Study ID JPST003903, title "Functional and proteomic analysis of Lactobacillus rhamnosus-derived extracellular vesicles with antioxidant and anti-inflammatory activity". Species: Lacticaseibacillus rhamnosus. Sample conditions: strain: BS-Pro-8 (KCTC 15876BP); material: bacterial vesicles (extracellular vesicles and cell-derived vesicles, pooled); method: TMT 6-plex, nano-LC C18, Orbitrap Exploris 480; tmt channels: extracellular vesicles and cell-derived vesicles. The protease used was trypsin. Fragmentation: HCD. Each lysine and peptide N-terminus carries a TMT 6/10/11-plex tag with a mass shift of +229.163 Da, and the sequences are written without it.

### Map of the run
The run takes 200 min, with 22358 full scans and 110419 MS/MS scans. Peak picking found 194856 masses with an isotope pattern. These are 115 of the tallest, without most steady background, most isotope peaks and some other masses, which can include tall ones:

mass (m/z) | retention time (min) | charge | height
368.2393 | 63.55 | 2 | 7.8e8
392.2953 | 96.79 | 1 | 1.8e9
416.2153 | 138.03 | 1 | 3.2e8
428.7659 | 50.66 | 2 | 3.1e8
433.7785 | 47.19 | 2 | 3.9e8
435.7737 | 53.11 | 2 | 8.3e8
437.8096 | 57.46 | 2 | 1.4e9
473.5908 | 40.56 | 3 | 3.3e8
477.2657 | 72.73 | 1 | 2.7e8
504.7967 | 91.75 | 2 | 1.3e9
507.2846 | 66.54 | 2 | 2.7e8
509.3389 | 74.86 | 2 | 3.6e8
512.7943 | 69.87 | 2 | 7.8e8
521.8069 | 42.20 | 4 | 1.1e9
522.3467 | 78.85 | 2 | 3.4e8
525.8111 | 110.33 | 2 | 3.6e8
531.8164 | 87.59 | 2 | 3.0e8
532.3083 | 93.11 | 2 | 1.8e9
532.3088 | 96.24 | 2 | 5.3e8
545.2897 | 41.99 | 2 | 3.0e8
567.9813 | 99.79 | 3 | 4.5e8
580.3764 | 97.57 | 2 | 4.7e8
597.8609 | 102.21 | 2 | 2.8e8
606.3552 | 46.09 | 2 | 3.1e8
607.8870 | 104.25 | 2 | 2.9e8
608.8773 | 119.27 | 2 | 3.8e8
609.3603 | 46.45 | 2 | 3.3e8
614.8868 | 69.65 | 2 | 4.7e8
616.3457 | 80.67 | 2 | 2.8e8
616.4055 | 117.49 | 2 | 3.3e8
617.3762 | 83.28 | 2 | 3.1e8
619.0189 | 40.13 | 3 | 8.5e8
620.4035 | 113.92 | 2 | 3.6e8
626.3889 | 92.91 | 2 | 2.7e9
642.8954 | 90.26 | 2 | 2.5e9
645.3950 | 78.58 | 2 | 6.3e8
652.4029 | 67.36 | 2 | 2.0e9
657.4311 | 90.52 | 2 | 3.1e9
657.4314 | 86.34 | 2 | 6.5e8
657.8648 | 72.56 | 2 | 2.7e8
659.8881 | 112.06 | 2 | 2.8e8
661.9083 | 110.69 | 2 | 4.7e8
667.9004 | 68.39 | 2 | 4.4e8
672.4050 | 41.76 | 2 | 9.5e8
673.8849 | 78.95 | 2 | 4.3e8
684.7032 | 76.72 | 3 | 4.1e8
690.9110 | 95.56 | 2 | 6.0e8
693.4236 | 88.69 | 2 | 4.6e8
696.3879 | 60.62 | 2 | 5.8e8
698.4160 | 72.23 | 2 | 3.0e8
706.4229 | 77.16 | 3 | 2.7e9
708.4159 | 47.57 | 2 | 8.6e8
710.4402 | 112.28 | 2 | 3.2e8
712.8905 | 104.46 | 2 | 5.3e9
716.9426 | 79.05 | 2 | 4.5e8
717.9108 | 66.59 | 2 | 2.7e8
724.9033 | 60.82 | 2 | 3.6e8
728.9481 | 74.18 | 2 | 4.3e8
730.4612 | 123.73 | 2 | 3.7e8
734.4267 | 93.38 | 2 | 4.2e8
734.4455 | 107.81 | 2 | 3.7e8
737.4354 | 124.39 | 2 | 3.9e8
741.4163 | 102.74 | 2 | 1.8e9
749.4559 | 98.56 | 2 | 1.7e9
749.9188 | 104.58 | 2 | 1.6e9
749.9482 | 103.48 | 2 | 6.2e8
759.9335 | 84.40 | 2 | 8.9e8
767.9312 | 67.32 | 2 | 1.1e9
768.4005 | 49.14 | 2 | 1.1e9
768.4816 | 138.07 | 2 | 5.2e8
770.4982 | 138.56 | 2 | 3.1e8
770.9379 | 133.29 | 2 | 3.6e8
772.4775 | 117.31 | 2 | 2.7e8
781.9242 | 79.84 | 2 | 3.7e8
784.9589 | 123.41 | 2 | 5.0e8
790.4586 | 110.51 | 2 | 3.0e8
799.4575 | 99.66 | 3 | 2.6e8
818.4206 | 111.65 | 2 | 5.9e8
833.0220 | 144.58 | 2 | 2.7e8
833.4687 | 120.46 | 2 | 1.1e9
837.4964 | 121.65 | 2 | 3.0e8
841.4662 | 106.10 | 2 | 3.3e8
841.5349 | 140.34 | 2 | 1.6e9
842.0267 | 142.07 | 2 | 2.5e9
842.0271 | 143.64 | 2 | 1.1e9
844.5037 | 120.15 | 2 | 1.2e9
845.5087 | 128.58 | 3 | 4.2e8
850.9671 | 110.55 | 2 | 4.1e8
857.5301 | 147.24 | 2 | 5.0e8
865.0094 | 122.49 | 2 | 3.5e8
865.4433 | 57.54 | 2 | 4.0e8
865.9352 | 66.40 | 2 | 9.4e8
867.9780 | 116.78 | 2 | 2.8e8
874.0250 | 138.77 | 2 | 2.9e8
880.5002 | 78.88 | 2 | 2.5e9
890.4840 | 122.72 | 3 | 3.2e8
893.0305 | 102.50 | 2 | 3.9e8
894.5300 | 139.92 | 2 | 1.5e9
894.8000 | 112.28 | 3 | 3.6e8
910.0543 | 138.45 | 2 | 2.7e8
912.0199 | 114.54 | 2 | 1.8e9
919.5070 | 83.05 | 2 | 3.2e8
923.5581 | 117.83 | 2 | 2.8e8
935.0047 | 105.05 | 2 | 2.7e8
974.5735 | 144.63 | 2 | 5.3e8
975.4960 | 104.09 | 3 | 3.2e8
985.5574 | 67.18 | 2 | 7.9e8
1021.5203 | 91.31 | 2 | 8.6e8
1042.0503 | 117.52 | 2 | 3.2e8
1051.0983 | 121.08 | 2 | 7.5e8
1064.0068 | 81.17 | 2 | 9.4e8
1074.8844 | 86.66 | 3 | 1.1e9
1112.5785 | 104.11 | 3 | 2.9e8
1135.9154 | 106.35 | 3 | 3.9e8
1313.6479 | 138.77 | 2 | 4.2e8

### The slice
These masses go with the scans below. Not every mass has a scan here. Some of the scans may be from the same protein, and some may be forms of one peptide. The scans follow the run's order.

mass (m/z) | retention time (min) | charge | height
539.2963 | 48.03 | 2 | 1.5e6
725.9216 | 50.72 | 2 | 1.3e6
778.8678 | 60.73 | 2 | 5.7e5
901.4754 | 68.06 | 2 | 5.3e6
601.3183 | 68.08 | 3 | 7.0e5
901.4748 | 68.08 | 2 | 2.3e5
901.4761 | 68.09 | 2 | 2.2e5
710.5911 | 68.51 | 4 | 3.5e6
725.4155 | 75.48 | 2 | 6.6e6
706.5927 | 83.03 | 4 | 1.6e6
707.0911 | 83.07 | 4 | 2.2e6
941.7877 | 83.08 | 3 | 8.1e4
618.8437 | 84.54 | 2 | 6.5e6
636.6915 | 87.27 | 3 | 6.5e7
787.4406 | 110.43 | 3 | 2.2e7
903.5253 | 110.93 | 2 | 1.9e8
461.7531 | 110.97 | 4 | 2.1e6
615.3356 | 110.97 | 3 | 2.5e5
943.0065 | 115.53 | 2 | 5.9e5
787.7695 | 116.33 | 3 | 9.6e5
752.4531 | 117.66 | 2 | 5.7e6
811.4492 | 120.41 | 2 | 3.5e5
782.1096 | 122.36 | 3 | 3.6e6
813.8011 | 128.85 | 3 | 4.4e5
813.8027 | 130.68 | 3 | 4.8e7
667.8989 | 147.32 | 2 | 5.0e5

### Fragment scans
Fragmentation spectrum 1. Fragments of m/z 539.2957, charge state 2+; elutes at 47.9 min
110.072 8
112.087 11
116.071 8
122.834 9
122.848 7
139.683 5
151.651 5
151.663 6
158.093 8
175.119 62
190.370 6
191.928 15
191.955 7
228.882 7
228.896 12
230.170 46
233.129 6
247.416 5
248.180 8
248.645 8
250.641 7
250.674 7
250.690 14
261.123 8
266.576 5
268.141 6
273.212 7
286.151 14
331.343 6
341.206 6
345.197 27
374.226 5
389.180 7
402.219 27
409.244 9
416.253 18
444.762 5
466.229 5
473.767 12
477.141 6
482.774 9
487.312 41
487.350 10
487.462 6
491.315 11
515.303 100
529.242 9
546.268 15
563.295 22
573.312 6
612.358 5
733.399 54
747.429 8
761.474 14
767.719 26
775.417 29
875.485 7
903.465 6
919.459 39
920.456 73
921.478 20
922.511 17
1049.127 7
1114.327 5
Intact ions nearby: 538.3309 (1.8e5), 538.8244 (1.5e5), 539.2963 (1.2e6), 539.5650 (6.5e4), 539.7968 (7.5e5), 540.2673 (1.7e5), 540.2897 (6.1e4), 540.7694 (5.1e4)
Annotation: 175.119 -> y1, 563.295 -> y4, 733.399 -> y6, 345.197 -> b1, 402.219 -> b2, 515.303 -> b3, 612.358 -> b4, 775.417 -> b5, 158.093 -> y1-NH3, 286.151 -> y2-NH3, 546.268 -> y4-NH3, 374.226 -> a2, 487.312 -> a3, 747.429 -> a5, 233.129 -> internal PY-CO, 261.123 -> internal PY, 389.180 -> internal PYQ, 112.087 -> immonium R-NH3, 230.170 -> tag ion
Suggested sequence: DGIPYQR
Estimated confidence: 0.85
From: Uncharacterized protein epsB (epsB, Q9FDJ6)

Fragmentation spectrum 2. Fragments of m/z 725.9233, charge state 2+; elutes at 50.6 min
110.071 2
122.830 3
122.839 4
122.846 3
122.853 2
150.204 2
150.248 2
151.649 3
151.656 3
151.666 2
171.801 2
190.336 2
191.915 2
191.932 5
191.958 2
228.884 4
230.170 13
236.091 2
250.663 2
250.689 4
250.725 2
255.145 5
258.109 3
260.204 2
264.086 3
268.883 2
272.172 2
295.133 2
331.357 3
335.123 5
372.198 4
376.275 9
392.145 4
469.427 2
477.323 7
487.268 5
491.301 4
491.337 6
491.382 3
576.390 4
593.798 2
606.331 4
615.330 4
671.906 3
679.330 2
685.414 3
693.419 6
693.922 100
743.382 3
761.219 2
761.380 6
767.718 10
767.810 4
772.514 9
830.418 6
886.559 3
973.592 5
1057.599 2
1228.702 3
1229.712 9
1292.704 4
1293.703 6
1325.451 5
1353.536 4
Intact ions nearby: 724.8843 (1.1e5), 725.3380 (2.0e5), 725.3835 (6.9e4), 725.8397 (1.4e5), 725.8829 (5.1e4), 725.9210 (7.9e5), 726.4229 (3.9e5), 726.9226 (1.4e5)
Annotation: 376.275 -> y1, 477.323 -> y2, 576.390 -> y3, 772.514 -> y5, 886.559 -> y6, 973.592 -> y7, 679.330 -> b4, 1057.599 -> y8-NH3, 615.330 -> b4-CH4SO, 693.922 -> precursor-CH4SO^2, 230.170 -> tag ion
Suggested sequence: M(+15.99)TSNPVVTK
Estimated confidence: 0.90
From: Uncharacterized protein epsB (epsB, Q9FDJ6)

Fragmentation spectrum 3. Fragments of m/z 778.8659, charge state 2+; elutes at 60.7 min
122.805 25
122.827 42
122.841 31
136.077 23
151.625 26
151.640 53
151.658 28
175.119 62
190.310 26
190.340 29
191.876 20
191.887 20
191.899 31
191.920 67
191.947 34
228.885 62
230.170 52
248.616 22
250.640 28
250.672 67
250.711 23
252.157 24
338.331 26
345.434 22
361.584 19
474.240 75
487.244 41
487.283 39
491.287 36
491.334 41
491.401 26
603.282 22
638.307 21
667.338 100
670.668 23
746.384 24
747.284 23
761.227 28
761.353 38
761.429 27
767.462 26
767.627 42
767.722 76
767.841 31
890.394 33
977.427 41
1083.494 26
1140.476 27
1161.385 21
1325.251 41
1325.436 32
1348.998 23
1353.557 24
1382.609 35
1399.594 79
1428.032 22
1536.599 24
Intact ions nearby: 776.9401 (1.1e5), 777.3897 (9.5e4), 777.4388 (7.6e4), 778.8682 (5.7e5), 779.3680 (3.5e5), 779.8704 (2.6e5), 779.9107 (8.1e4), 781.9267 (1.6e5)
Annotation: 175.119 -> y1, 667.338 -> y5, 1083.494 -> y9, 474.240 -> b2, 603.282 -> b3, 890.394 -> b6, 977.427 -> b7, 1382.609 -> b10, 136.077 -> immonium Y, 230.170 -> tag ion
Suggested sequence: EDETADSYIER
Estimated confidence: 0.70
From: DNA-binding protein (BWR10_11125, A0A0D6U5I7), if the peptide is right

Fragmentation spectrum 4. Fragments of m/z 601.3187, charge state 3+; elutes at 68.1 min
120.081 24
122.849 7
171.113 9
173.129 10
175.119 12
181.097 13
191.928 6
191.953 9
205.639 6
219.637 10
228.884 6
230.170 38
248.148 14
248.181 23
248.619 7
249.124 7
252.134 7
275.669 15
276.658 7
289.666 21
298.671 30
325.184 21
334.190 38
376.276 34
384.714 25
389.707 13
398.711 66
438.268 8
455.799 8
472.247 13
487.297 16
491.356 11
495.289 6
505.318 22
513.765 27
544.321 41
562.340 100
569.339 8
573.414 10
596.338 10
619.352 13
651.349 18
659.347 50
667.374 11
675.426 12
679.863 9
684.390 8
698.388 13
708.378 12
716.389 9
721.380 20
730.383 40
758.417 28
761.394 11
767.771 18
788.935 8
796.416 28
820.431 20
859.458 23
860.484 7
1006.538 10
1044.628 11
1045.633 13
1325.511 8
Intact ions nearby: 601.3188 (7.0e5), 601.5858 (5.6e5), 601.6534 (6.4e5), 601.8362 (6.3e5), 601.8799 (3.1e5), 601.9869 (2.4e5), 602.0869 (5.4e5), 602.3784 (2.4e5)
Annotation: 175.119 -> y1, 487.297 -> y4, 544.321 -> y5, 659.347 -> y6, 758.417 -> y7, 859.458 -> y8, 1006.538 -> y9, 438.268 -> b2, 219.637 -> b2^2, 495.289 -> b3, 248.148 -> b3^2, 596.338 -> b4, 298.671 -> b4^2, 667.374 -> b5, 334.190 -> b5^2, 796.416 -> b6, 398.711 -> b6^2, 472.247 -> b7^2, 289.666 -> b4-H2O^2, 325.184 -> b5-H2O^2, 389.707 -> b6-H2O^2, 513.765 -> b8-H2O^2, 249.124 -> internal FT, 120.081 -> immonium F, 230.170 -> tag ion
Suggested sequence: AHGTAEFTVDGAQLR
Estimated confidence: 0.99
From: Uncharacterized protein (CYJ91_13025, A0A0E3CL48)

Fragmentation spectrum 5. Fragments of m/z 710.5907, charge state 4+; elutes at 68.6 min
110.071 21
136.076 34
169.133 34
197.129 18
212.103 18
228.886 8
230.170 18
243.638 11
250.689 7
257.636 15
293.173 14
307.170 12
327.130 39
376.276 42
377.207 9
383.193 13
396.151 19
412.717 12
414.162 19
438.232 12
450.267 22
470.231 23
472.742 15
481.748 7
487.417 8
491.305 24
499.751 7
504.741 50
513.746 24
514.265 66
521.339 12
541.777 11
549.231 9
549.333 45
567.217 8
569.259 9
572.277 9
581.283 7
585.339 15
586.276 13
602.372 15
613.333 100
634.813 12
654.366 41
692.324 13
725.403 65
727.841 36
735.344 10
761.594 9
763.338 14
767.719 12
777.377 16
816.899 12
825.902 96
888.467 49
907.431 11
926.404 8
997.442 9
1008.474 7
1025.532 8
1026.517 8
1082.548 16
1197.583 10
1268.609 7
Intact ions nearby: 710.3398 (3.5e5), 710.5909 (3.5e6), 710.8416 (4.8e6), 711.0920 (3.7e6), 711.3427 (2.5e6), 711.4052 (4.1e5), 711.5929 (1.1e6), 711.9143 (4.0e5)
Annotation: 376.276 -> y1, 491.305 -> y2, 654.366 -> y3, 725.403 -> y4, 888.467 -> y5, 1025.532 -> y6, 1082.548 -> y7, 541.777 -> y7^2, 1197.583 -> y8, 1268.609 -> y9, 634.813 -> y9^2, 692.324 -> y10^2, 727.841 -> y11^2, 777.377 -> y12^2, 825.902 -> y13^2, 907.431 -> y14^2, 377.207 -> b1, 514.265 -> b2, 257.636 -> b2^2, 613.333 -> b3, 307.170 -> b3^2, 412.717 -> b5^2, 470.231 -> b6^2, 513.746 -> b7^2, 816.899 -> y13-H2O^2, 450.267 -> b2-CH4SO, 549.333 -> b3-CH4SO, 504.741 -> b7-H2O^2, 586.276 -> b8-H2O^2, 585.339 -> a3, 169.133 -> internal VP-CO, 197.129 -> internal VP, 212.103 -> internal PN, 327.130 -> internal PND, 383.193 -> internal PVAD, 414.162 -> internal PNDS, 569.259 -> internal PVADAD, 110.071 -> immonium H, 136.076 -> immonium Y, 230.170 -> tag ion
Suggested sequence: M(+15.99)HVPNDSYPVADADGHYAYDK
Estimated confidence: 0.99
From: Uncharacterized protein (CYJ91_13025, A0A0E3CL48)

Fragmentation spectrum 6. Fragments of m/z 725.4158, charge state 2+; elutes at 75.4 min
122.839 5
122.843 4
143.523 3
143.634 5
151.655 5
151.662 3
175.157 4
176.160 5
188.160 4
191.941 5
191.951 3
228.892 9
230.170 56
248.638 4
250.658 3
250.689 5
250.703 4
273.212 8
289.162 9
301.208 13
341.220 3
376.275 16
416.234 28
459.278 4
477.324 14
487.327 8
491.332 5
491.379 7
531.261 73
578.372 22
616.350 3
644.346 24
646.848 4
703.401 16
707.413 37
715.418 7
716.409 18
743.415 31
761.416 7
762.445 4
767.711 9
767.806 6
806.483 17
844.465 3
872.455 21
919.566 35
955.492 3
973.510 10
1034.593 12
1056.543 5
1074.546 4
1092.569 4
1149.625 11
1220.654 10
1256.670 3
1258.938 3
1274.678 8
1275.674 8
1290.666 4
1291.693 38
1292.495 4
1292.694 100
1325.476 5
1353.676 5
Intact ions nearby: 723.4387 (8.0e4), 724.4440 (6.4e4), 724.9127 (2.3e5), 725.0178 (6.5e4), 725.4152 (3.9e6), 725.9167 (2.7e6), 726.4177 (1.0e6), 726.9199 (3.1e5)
Annotation: 376.275 -> y1, 477.324 -> y2, 578.372 -> y3, 707.413 -> y4, 806.483 -> y5, 919.566 -> y6, 1034.593 -> y7, 1149.625 -> y8, 301.208 -> b1, 416.234 -> b2, 531.261 -> b3, 644.346 -> b4, 743.415 -> b5, 872.455 -> b6, 973.510 -> b7, 1074.546 -> b8, 955.492 -> b7-H2O, 1056.543 -> b8-H2O, 273.212 -> a1, 616.350 -> a4, 715.418 -> a5, 844.465 -> a6, 716.409 -> precursor-H2O^2, 230.170 -> tag ion
Suggested sequence: ADDLVETTK
Estimated confidence: 0.99
From: RQC P-site tRNA stabilizing factor (rqcP, A0A2A5L2X5)

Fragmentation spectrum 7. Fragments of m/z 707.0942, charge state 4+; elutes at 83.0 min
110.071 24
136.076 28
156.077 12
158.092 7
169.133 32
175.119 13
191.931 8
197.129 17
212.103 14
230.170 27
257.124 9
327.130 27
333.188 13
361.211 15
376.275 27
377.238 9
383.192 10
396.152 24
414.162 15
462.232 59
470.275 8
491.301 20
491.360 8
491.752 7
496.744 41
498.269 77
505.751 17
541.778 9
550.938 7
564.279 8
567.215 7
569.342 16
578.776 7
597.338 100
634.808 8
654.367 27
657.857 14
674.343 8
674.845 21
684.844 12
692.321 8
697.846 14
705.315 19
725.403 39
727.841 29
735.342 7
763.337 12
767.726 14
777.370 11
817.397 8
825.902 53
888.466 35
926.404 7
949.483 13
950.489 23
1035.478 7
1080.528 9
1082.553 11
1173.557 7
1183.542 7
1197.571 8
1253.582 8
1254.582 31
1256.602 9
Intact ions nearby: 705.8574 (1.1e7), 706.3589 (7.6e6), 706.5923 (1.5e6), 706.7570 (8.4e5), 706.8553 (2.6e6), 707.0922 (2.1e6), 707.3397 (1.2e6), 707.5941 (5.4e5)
Annotation: 376.275 -> y1, 491.301 -> y2, 654.367 -> y3, 725.403 -> y4, 888.466 -> y5, 1082.553 -> y7, 541.778 -> y7^2, 1197.571 -> y8, 634.808 -> y9^2, 692.321 -> y10^2, 727.841 -> y11^2, 777.370 -> y12^2, 825.902 -> y13^2, 550.938 -> y13^3, 361.211 -> b1, 498.269 -> b2, 597.338 -> b3, 462.232 -> b6^2, 505.751 -> b7^2, 1173.557 -> b8, 496.744 -> b7-H2O^2, 1253.582 -> b9-NH3, 470.275 -> a2, 569.342 -> a3, 169.133 -> internal VP-CO, 197.129 -> internal VP, 212.103 -> internal PN, 327.130 -> internal PND, 383.192 -> internal PVAD, 414.162 -> internal PNDS, 110.071 -> immonium H, 136.076 -> immonium Y, 230.170 -> tag ion, 1254.582 -> b9-NH3 iso1
Suggested sequence: MHVPNDSYPVADADGHYAYDK at M+2
Estimated confidence: 0.99
From: Uncharacterized protein (CYJ91_13025, A0A0E3CL48)

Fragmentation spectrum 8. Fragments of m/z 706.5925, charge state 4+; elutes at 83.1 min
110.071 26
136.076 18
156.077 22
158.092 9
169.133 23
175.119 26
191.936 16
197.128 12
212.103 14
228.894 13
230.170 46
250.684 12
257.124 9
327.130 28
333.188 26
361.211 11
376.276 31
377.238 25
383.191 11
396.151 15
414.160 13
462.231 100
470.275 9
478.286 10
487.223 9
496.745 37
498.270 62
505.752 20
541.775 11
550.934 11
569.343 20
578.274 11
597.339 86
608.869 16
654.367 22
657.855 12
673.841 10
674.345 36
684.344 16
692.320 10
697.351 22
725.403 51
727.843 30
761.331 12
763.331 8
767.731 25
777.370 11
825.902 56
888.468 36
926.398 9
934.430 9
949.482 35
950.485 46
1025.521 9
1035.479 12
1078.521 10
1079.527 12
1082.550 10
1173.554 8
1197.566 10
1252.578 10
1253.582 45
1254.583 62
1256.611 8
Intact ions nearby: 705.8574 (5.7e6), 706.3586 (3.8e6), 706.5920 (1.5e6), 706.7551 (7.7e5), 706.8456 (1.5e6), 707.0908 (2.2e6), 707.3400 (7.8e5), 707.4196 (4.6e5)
Compared with scan 5, this peptide measures about 15.99 Da lighter. Shared peaks include scan 5's y6, y7, y7^2, y8, y10^2, y11^2, y12^2 and y13^2. Moved by the same mass, divided by the ion's charge: that scan's b1 to 361.211, b2 to 498.270, b3 to 597.339, b6^2 to 462.231, b7^2 to 505.752.
Annotation: 376.276 -> y1, 654.367 -> y3, 725.403 -> y4, 888.468 -> y5, 1025.521 -> y6, 1082.550 -> y7, 541.775 -> y7^2, 1197.566 -> y8, 692.320 -> y10^2, 727.843 -> y11^2, 777.370 -> y12^2, 825.902 -> y13^2, 550.934 -> y13^3, 361.211 -> b1, 498.270 -> b2, 597.339 -> b3, 462.231 -> b6^2, 505.752 -> b7^2, 1173.554 -> b8, 496.745 -> b7-H2O^2, 578.274 -> b8-H2O^2, 1253.582 -> b9-NH3, 470.275 -> a2, 569.343 -> a3, 169.133 -> internal VP-CO, 197.128 -> internal VP, 212.103 -> internal PN, 327.130 -> internal PND, 383.191 -> internal PVAD, 414.160 -> internal PNDS, 110.071 -> immonium H, 136.076 -> immonium Y, 230.170 -> tag ion, 1254.583 -> b9-NH3 iso1
Suggested sequence: MHVPNDSYPVADADGHYAYDK
Estimated confidence: 0.99
From: Uncharacterized protein (CYJ91_13025, A0A0E3CL48)

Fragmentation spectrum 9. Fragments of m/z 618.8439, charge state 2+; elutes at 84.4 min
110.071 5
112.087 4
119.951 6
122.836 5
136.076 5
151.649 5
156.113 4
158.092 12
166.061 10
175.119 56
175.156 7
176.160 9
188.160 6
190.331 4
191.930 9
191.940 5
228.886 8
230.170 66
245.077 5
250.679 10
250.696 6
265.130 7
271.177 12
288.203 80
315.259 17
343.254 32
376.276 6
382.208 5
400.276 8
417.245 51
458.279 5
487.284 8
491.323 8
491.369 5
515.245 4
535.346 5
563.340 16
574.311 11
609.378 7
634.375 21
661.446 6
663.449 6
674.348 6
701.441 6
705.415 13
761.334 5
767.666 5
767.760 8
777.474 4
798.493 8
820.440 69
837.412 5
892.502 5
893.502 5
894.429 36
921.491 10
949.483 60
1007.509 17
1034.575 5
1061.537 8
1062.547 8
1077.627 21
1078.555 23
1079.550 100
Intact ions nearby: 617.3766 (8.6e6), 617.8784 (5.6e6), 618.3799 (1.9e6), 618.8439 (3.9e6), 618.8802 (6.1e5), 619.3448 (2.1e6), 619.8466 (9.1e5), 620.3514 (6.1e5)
Annotation: 175.119 -> y1, 288.203 -> y2, 417.245 -> y3, 674.348 -> y6, 837.412 -> y7, 894.429 -> y8, 343.254 -> b1, 400.276 -> b2, 563.340 -> b3, 634.375 -> b4, 705.415 -> b5, 820.440 -> b6, 949.483 -> b7, 158.092 -> y1-NH3, 271.177 -> y2-NH3, 515.245 -> y4-NH3, 315.259 -> a1, 535.346 -> a3, 921.491 -> a7, 245.077 -> internal DE, 112.087 -> immonium R-NH3, 136.076 -> immonium Y, 230.170 -> tag ion
Suggested sequence: LGYAADELR
Estimated confidence: 0.99
From: Uncharacterized protein epsB (epsB, Q9FDJ6)

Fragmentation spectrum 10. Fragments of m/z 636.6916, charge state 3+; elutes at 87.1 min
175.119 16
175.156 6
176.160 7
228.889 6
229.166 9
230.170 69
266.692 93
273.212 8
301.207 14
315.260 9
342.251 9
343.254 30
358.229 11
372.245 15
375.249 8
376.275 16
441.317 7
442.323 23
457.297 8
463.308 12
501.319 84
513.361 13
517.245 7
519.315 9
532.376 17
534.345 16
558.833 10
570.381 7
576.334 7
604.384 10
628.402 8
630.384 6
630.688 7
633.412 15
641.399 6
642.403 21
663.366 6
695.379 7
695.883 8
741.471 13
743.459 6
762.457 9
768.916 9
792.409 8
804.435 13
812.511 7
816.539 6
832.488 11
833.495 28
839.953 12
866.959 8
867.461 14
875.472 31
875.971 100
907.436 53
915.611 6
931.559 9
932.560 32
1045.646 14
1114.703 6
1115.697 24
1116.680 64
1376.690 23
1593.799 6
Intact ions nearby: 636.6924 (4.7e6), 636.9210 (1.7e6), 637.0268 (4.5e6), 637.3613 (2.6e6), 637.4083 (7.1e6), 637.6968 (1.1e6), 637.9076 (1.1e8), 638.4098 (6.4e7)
Annotation: 175.119 -> y1, 532.376 -> y2, 266.692 -> y2^2, 501.319 -> y6^2, 558.833 -> y7^2, 695.379 -> y10^2, 768.916 -> y11^2, 804.435 -> y12^2, 301.207 -> b1, 372.245 -> b2, 519.315 -> b3, 576.334 -> b4, 663.366 -> b5, 792.409 -> b6, 907.436 -> b7, 1376.690 -> b11, 743.459 -> y4-NH3, 273.212 -> a1, 630.688 -> precursor-H2O^3, 230.170 -> tag ion, 695.883 -> y10^2 iso1
Suggested sequence: AAFGSEDLQLDKR
Estimated confidence: 0.99
From: Uncharacterized protein (CYJ91_13025, A0A0E3CL48)
Probably co-isolated: QVLVEVK, 2+, precursor 636.92. Ions: 376.275 -> y1, 457.297 -> b2, 570.381 -> b3, 604.384 -> y3, 816.539 -> y5, 915.611 -> y6

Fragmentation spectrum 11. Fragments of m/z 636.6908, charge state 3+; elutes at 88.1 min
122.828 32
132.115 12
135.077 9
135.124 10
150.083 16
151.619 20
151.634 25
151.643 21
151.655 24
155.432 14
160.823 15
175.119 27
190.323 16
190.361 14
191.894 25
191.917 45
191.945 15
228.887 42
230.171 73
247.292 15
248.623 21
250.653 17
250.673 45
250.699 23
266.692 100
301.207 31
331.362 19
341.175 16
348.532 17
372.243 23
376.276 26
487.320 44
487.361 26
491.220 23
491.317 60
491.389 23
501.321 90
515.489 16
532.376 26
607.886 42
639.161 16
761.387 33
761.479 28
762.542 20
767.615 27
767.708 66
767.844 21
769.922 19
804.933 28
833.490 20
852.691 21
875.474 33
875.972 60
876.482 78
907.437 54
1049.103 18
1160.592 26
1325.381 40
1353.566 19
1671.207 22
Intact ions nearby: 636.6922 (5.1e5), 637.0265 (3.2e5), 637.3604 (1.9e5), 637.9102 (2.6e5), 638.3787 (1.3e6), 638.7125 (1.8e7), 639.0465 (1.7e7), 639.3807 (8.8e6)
Same precursor as scan 10. Recurring here: scan 10's b1, b2, b7, y1, y2, y2^2 and y6^2.
Annotation: 175.119 -> y1, 532.376 -> y2, 266.692 -> y2^2, 501.321 -> y6^2, 301.207 -> b1, 372.243 -> b2, 907.437 -> b7, 491.317 -> a3, 230.171 -> tag ion
Suggested sequence: AAFGSEDLQLDKR
Estimated confidence: 0.90
From: Uncharacterized protein (CYJ91_13025, A0A0E3CL48)

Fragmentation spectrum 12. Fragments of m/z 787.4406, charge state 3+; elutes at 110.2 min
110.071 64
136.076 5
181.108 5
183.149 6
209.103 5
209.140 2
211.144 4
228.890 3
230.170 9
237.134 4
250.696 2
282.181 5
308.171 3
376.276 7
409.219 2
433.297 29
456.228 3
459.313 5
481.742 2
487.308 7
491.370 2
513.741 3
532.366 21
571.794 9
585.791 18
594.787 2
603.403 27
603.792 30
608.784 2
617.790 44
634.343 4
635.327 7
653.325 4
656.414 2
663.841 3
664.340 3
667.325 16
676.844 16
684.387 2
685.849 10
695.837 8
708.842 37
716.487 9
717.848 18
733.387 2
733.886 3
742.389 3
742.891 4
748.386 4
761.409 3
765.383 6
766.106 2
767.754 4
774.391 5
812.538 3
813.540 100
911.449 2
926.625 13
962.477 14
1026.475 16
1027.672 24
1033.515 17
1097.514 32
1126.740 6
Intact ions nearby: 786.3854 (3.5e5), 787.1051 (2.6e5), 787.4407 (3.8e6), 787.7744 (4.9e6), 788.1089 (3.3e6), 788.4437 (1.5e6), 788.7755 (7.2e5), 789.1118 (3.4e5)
Annotation: 376.276 -> y1, 433.297 -> y2, 532.366 -> y3, 603.403 -> y4, 716.487 -> y5, 813.540 -> y6, 926.625 -> y7, 1027.672 -> y8, 1126.740 -> y9, 487.308 -> b3, 634.343 -> b4, 748.386 -> b5, 911.449 -> b6, 1026.475 -> b7, 1097.514 -> b8, 617.790 -> b9^2, 667.325 -> b10^2, 717.848 -> b11^2, 774.391 -> b12^2, 684.387 -> b5-CH4SO, 962.477 -> b7-CH4SO, 1033.515 -> b8-CH4SO, 608.784 -> b9-H2O^2, 708.842 -> b11-H2O^2, 765.383 -> b12-H2O^2, 459.313 -> a3, 766.106 -> precursor-CH4SO^3, 181.108 -> internal AH-CO, 183.149 -> internal LP-CO, 209.103 -> internal AH, 209.140 -> internal HV-CO, 211.144 -> internal LP, 237.134 -> internal HV, 282.181 -> internal PIA, 308.171 -> internal AHV, 409.219 -> internal AHVT, 110.071 -> immonium H, 136.076 -> immonium Y, 230.170 -> tag ion
Suggested sequence: GTVM(+15.99)NYDAHVTLPIAVGK
Estimated confidence: 0.99
From: Uncharacterized protein (CYJ91_13025, A0A0E3CL48)

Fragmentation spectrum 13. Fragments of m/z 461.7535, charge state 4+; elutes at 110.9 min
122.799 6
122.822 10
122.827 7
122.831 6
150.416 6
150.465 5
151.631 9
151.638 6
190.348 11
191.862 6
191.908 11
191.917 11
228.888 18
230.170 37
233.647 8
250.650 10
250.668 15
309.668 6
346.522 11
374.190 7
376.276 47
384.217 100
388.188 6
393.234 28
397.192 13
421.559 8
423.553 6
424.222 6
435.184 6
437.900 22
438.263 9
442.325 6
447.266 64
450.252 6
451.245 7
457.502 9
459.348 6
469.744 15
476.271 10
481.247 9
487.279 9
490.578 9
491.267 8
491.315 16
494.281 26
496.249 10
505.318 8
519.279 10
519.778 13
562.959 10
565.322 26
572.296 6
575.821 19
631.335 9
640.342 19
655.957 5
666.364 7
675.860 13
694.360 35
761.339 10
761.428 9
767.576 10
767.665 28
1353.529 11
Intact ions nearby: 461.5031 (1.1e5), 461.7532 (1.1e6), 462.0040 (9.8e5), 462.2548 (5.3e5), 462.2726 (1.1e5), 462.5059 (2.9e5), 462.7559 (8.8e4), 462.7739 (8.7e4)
Annotation: 376.276 -> y1, 469.744 -> y6^2, 519.279 -> y7^2, 575.821 -> y8^2, 640.342 -> y9^2, 675.860 -> y10^2, 393.234 -> b1, 494.281 -> b2, 565.322 -> b3, 694.360 -> b4, 631.335 -> y9-H2O^2, 476.271 -> b2-H2O, 666.364 -> a4, 230.170 -> tag ion
Suggested sequence: YTAEIVPLNAEK with a calcium ion in place of two protons (+37.947 Da); the site is not settled
Estimated confidence: 0.90
From: Uncharacterized protein (CYJ91_13025, A0A0E3CL48)

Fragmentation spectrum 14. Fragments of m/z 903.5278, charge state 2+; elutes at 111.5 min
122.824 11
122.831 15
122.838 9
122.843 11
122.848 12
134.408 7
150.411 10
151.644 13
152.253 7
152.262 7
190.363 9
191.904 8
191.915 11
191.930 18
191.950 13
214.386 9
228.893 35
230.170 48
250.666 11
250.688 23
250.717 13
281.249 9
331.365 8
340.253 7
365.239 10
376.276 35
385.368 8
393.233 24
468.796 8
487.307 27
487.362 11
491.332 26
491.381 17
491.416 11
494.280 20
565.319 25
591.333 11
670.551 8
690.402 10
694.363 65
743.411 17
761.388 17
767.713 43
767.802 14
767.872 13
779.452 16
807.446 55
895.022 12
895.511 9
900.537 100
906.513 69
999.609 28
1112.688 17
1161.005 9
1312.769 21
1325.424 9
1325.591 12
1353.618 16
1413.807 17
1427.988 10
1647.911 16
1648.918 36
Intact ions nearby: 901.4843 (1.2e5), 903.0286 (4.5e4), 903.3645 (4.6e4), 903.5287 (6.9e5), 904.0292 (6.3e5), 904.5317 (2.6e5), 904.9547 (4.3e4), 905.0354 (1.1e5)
Compared with scan 13, the neutral mass is about 37.94 Da lighter. The peaks in common include scan 13's b1, b2, b3, b4 and y1.
Annotation: 376.276 -> y1, 690.402 -> y4, 900.537 -> y6, 999.609 -> y7, 1112.688 -> y8, 1312.769 -> y10, 1413.807 -> y11, 393.233 -> b1, 494.280 -> b2, 565.319 -> b3, 694.363 -> b4, 807.446 -> b5, 906.513 -> b6, 487.307 -> y2-H2O, 365.239 -> a1, 779.452 -> a5, 230.170 -> tag ion
Suggested sequence: YTAEIVPLNAEK
Estimated confidence: 0.99
From: Uncharacterized protein (CYJ91_13025, A0A0E3CL48)

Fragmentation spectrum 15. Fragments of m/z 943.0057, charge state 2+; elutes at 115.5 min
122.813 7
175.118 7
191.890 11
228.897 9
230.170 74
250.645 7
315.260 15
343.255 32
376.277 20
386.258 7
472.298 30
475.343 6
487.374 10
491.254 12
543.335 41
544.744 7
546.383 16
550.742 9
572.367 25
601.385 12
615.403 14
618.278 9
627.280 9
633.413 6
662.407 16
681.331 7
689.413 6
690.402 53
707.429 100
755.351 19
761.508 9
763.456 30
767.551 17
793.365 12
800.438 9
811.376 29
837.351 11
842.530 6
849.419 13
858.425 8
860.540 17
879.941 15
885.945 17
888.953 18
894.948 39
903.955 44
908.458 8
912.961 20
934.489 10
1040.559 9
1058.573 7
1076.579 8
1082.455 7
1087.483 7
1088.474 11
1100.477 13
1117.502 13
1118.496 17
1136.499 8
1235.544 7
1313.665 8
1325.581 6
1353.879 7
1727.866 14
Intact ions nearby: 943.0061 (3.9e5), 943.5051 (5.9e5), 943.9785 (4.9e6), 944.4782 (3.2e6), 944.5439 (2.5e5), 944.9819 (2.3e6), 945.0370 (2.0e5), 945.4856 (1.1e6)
Annotation: 175.118 -> y1, 1313.665 -> y11, 343.255 -> b1, 800.438 -> b5, 1076.579 -> b7, 1058.573 -> b7-H2O, 315.260 -> a1, 934.489 -> precursor-NH3^2, 230.170 -> tag ion
Suggested sequence: LNDEVIYYSPSISR
Estimated confidence: 0.90
From: Uncharacterized protein (BWR10_00210, A0AAX0K6M3)

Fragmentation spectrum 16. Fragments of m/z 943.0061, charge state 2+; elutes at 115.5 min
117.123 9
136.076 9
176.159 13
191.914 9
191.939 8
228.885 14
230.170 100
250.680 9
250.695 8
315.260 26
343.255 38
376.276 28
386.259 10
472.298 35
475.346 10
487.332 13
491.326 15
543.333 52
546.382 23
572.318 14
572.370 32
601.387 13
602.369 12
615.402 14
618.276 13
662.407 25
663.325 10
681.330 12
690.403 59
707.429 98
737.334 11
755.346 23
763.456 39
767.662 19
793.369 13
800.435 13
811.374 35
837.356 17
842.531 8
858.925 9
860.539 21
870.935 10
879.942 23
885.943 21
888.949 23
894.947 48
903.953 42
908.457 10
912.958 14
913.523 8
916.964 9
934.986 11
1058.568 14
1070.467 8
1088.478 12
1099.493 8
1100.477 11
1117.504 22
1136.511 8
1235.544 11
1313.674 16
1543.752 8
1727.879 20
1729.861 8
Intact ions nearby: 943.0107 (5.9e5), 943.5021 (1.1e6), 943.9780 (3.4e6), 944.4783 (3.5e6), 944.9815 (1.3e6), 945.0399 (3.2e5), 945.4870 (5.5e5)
Same precursor as scan 15 and at about the same time. Recurring here: that scan's b1, b5 and y11.
Annotation: 1313.674 -> y11, 343.255 -> b1, 800.435 -> b5, 913.523 -> b6, 1058.568 -> b7-H2O, 315.260 -> a1, 136.076 -> immonium Y, 230.170 -> tag ion
Suggested sequence: LNDEVIYYSPSISR
Estimated confidence: 0.90
From: Uncharacterized protein (BWR10_00210, A0AAX0K6M3)

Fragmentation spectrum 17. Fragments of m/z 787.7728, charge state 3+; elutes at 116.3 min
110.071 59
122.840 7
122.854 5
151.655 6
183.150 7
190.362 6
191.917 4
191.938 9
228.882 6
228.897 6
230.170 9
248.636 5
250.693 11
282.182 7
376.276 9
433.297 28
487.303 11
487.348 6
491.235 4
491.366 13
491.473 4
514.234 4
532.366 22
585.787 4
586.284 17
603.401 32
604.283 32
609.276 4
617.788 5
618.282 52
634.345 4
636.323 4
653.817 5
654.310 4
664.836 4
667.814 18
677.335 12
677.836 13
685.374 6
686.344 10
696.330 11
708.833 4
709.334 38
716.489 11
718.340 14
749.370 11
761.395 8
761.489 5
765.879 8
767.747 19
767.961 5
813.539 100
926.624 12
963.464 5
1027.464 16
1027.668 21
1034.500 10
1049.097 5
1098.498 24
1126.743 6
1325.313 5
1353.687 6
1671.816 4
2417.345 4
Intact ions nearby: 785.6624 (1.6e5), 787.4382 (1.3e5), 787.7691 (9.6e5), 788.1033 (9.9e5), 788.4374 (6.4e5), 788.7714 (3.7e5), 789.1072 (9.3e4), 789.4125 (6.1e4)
Compared with scan 12, this peptide measures about 1.00 Da heavier. The peaks in common include that scan's y2, y3, y4, y5, y6, y7, y8 and y9. Moved by the same mass, divided by the ion's charge: that scan's b5 to 749.370, b7 to 1027.464, b8 to 1098.498, b9^2 to 618.282, b10^2 to 667.814.
Annotation: 376.276 -> y1, 433.297 -> y2, 532.366 -> y3, 603.401 -> y4, 716.489 -> y5, 813.539 -> y6, 926.624 -> y7, 1027.668 -> y8, 1126.743 -> y9, 487.303 -> b3, 634.345 -> b4, 749.370 -> b5, 1027.464 -> b7, 1098.498 -> b8, 618.282 -> b9^2, 667.814 -> b10^2, 718.340 -> b11^2, 685.374 -> b5-CH4SO, 963.464 -> b7-CH4SO, 1034.500 -> b8-CH4SO, 609.276 -> b9-H2O^2, 709.334 -> b11-H2O^2, 765.879 -> b12-H2O^2, 282.182 -> internal PIA, 110.071 -> immonium H, 230.170 -> tag ion
Suggested sequence: GTVM(+15.99)N(+0.98)YDAHVTLPIAVGK
Estimated confidence: 0.99
From: Uncharacterized protein (CYJ91_13025, A0A0E3CL48)

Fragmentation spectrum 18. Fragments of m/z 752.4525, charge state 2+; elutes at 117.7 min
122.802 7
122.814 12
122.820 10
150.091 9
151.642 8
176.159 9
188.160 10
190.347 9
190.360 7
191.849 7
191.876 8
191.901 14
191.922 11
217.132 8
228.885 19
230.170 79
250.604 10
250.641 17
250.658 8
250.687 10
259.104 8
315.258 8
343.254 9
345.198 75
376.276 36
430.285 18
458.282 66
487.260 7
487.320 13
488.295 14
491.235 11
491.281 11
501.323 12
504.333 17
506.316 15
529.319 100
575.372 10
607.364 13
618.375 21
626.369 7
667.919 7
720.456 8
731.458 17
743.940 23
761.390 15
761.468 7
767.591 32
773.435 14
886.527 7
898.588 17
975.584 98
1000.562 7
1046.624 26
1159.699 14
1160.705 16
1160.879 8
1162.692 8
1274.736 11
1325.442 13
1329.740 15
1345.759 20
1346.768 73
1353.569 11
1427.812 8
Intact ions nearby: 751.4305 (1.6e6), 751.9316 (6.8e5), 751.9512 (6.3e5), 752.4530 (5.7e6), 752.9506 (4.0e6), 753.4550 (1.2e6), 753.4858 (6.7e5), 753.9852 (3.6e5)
Annotation: 376.276 -> y1, 504.333 -> y2, 618.375 -> y3, 731.458 -> y4, 975.584 -> y6, 488.295 -> y6^2, 1046.624 -> y7, 1159.699 -> y8, 345.198 -> b1, 458.282 -> b2, 529.319 -> b3, 626.369 -> b4, 773.435 -> b5, 886.527 -> b6, 1000.562 -> b7, 430.285 -> a2, 501.323 -> a3, 743.940 -> precursor-NH3^2, 230.170 -> tag ion, 1160.705 -> y8 iso1
Suggested sequence: DLAPFLNQK
Estimated confidence: 0.99
From: Uncharacterized protein epsB (epsB, Q9FDJ6)

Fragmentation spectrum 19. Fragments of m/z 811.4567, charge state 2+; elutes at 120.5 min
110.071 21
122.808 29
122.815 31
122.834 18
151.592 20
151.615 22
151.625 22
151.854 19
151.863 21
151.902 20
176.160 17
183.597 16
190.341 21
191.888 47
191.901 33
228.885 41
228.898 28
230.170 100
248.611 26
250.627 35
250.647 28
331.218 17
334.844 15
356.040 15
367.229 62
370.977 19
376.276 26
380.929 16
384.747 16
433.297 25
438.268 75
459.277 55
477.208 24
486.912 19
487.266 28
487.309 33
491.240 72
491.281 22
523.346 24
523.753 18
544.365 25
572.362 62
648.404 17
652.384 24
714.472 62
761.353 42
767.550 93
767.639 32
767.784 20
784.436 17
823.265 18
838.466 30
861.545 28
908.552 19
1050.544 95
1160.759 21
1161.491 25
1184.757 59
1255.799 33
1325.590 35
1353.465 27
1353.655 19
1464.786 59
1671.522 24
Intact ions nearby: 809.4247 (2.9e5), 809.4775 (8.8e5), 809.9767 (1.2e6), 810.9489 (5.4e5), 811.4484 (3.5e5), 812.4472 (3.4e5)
Annotation: 376.276 -> y1, 523.346 -> y2, 652.384 -> y3, 838.466 -> y4, 1050.544 -> y6, 331.218 -> b1, 459.277 -> b2, 572.362 -> b3, 784.436 -> b5, 544.365 -> a3, 230.170 -> tag ion
Suggested sequence: TQLPDWEFK
Estimated confidence: 0.99
From: Uncharacterized protein epsB (epsB, Q9FDJ6)

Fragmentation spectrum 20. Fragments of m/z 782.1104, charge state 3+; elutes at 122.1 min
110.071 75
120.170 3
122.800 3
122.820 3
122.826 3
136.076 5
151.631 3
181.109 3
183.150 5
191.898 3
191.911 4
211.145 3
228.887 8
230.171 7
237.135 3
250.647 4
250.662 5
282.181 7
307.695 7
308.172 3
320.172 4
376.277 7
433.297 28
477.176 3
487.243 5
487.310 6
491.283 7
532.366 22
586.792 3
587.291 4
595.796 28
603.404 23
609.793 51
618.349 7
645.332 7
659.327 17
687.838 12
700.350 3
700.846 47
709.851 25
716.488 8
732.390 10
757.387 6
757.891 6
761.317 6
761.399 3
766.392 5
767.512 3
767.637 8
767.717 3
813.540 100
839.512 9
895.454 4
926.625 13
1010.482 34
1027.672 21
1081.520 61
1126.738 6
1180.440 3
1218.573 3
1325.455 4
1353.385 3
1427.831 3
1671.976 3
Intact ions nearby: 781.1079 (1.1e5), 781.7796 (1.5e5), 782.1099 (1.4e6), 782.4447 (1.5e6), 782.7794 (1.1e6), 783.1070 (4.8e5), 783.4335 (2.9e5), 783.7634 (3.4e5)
Against scan 12, this peptide measures about 15.99 Da lighter. Recurring here: scan 12's y2, y3, y4, y5, y6, y7, y8 and y9. Moved by the same mass: scan 12's b4 to 618.349, b5 to 732.390, b6 to 895.454, b7 to 1010.482, b8 to 1081.520.
Annotation: 376.277 -> y1, 433.297 -> y2, 532.366 -> y3, 603.404 -> y4, 716.488 -> y5, 813.540 -> y6, 926.625 -> y7, 1027.672 -> y8, 1126.738 -> y9, 487.310 -> b3, 618.349 -> b4, 732.390 -> b5, 895.454 -> b6, 1010.482 -> b7, 1081.520 -> b8, 1218.573 -> b9, 609.793 -> b9^2, 659.327 -> b10^2, 709.851 -> b11^2, 766.392 -> b12^2, 700.846 -> b11-H2O^2, 757.387 -> b12-H2O^2, 183.150 -> internal LP-CO, 211.145 -> internal LP, 237.135 -> internal HV, 282.181 -> internal PIA, 308.172 -> internal AHV, 110.071 -> immonium H, 136.076 -> immonium Y, 230.171 -> tag ion, 757.891 -> b12-H2O^2 iso1
Suggested sequence: GTVMNYDAHVTLPIAVGK
Estimated confidence: 0.99
From: Uncharacterized protein (CYJ91_13025, A0A0E3CL48)

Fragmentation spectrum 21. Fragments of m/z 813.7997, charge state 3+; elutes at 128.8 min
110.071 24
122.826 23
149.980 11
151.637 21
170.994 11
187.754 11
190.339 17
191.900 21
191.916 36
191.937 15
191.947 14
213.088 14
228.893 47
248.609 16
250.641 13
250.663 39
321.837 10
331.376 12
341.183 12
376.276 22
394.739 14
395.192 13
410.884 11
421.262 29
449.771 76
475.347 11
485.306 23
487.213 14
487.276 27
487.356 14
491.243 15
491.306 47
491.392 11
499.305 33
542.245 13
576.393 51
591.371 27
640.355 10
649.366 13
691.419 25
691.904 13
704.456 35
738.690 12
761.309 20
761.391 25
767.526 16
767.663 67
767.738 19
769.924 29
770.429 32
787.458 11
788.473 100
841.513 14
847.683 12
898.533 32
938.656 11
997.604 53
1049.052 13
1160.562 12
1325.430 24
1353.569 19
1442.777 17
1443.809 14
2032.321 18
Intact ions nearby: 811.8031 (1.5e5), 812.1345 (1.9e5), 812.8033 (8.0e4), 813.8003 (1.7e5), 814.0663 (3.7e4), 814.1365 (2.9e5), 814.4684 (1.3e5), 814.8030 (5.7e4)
Annotation: 376.276 -> y1, 475.347 -> y2, 576.393 -> y3, 691.419 -> y4, 788.473 -> y5, 394.739 -> y5^2, 591.371 -> b3, 704.456 -> b4, 841.513 -> b5, 421.262 -> b5^2, 898.533 -> b6, 449.771 -> b6^2, 997.604 -> b7, 499.305 -> b7^2, 769.924 -> b12^2, 542.245 -> internal PDSLE, 110.071 -> immonium H, 770.429 -> b12^2 iso1
Suggested sequence: VVYIHGVPDSLELPDTVK
Estimated confidence: 0.99
From: Uncharacterized protein (CYJ91_13025, A0A0E3CL48)

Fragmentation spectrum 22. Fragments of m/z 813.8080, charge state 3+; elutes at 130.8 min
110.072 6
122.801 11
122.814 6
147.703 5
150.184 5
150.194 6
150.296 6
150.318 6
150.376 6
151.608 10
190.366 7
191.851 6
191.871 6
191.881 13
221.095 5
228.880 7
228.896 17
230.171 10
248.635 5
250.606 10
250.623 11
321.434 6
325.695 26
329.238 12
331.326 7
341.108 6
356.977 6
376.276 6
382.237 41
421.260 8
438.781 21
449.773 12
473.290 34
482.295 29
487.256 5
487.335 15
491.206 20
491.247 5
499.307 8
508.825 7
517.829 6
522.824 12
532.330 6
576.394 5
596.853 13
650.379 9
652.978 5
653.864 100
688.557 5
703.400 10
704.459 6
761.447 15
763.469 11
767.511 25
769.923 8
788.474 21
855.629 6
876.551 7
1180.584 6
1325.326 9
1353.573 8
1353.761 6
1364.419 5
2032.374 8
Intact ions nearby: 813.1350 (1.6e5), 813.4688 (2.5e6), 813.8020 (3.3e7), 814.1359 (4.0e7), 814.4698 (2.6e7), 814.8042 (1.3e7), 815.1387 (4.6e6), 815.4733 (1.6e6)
Same precursor as scan 21, but 2 min later. Recurring here: that scan's b4, b5^2, b6^2, b7^2, b12^2, y1, y3 and y5.
Annotation: 376.276 -> y1, 576.394 -> y3, 788.474 -> y5, 329.238 -> b1, 704.459 -> b4, 421.260 -> b5^2, 449.773 -> b6^2, 499.307 -> b7^2, 769.923 -> b12^2, 110.072 -> immonium H, 230.171 -> tag ion
Suggested sequence: VVYIHGVPDSLELPDTVK
Estimated confidence: 0.90
From: Uncharacterized protein (CYJ91_13025, A0A0E3CL48)

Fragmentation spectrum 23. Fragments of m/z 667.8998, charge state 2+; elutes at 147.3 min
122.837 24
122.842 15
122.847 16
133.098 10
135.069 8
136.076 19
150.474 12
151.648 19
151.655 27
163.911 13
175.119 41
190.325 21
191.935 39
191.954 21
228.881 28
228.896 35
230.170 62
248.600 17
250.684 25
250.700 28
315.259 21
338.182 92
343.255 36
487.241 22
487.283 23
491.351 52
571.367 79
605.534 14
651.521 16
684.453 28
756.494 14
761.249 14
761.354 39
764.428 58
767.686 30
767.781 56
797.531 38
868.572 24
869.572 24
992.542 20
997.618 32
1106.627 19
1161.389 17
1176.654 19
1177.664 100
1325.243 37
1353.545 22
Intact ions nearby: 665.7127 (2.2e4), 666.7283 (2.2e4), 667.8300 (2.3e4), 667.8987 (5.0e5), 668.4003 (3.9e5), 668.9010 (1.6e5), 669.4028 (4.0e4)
Annotation: 175.119 -> y1, 338.182 -> y2, 764.428 -> y6, 992.542 -> y8, 343.255 -> b1, 571.367 -> b3, 684.453 -> b4, 797.531 -> b5, 868.572 -> b6, 997.618 -> b7, 315.259 -> a1, 136.076 -> immonium Y, 230.170 -> tag ion, 869.572 -> b6 iso1
Suggested sequence: LLDILAEYR
Estimated confidence: 0.99
From: DNA-binding protein (BWR10_11125, A0A0D6U5I7)

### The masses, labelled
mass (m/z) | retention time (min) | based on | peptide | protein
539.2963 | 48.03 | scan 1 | DGIPYQR | epsB
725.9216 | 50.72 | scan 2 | M(+15.99)TSNPVVTK | epsB
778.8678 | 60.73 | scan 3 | EDETADSYIER (uncertain) | DNA-binding protein (A0A0D6U5I7), if the peptide is right
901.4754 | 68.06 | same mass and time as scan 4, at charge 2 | AHGTAEFTVDGAQLR | Uncharacterized protein (A0A0E3CL48)
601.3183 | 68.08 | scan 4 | AHGTAEFTVDGAQLR | Uncharacterized protein (A0A0E3CL48)
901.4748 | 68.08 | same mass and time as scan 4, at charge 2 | AHGTAEFTVDGAQLR | Uncharacterized protein (A0A0E3CL48)
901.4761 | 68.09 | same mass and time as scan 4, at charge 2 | AHGTAEFTVDGAQLR | Uncharacterized protein (A0A0E3CL48)
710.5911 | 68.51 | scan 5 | M(+15.99)HVPNDSYPVADADGHYAYDK | Uncharacterized protein (A0A0E3CL48)
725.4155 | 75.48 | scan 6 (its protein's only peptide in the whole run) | ADDLVETTK | rqcP (rests on one peptide)
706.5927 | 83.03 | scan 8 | MHVPNDSYPVADADGHYAYDK | Uncharacterized protein (A0A0E3CL48)
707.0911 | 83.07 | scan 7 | MHVPNDSYPVADADGHYAYDK at M+2 | Uncharacterized protein (A0A0E3CL48)
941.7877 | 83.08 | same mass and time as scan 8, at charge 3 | MHVPNDSYPVADADGHYAYDK | Uncharacterized protein (A0A0E3CL48)
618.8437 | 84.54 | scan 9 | LGYAADELR | epsB
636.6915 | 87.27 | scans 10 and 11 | AAFGSEDLQLDKR | Uncharacterized protein (A0A0E3CL48)
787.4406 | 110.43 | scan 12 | GTVM(+15.99)NYDAHVTLPIAVGK | Uncharacterized protein (A0A0E3CL48)
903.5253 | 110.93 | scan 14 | YTAEIVPLNAEK | Uncharacterized protein (A0A0E3CL48)
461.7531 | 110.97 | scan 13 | YTAEIVPLNAEK + a calcium ion in place of two protons (+37.947 Da) (site open) | Uncharacterized protein (A0A0E3CL48)
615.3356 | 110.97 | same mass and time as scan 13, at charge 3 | YTAEIVPLNAEK + a calcium ion in place of two protons (+37.947 Da) (site open) | Uncharacterized protein (A0A0E3CL48)
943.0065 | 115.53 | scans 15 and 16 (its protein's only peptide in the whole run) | LNDEVIYYSPSISR | Uncharacterized protein (A0AAX0K6M3) (rests on one peptide)
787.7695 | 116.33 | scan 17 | GTVM(+15.99)N(+0.98)YDAHVTLPIAVGK | Uncharacterized protein (A0A0E3CL48)
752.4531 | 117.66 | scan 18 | DLAPFLNQK | epsB
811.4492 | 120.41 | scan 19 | TQLPDWEFK | epsB
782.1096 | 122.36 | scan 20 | GTVMNYDAHVTLPIAVGK | Uncharacterized protein (A0A0E3CL48)
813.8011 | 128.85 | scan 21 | VVYIHGVPDSLELPDTVK | Uncharacterized protein (A0A0E3CL48)
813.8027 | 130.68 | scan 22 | VVYIHGVPDSLELPDTVK | Uncharacterized protein (A0A0E3CL48)
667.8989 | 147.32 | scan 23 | LLDILAEYR | DNA-binding protein (A0A0D6U5I7)

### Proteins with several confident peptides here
- Scans 1, 2, 9, 18 and 19: 5 peptides of Uncharacterized protein epsB (epsB, Q9FDJ6). These scans cover residues 28-36, 60-68, 89-97, 144-152 and 240-246 of its 246 residues.
- Scans 4, 5, 7, 8, 10, 11, 12, 13, 14, 17, 20, 21 and 22: 6 peptides of Uncharacterized protein (CYJ91_13025, A0A0E3CL48). These scans cover residues 5-16, 21-35, 100-120 and 133-181 of its 185 residues.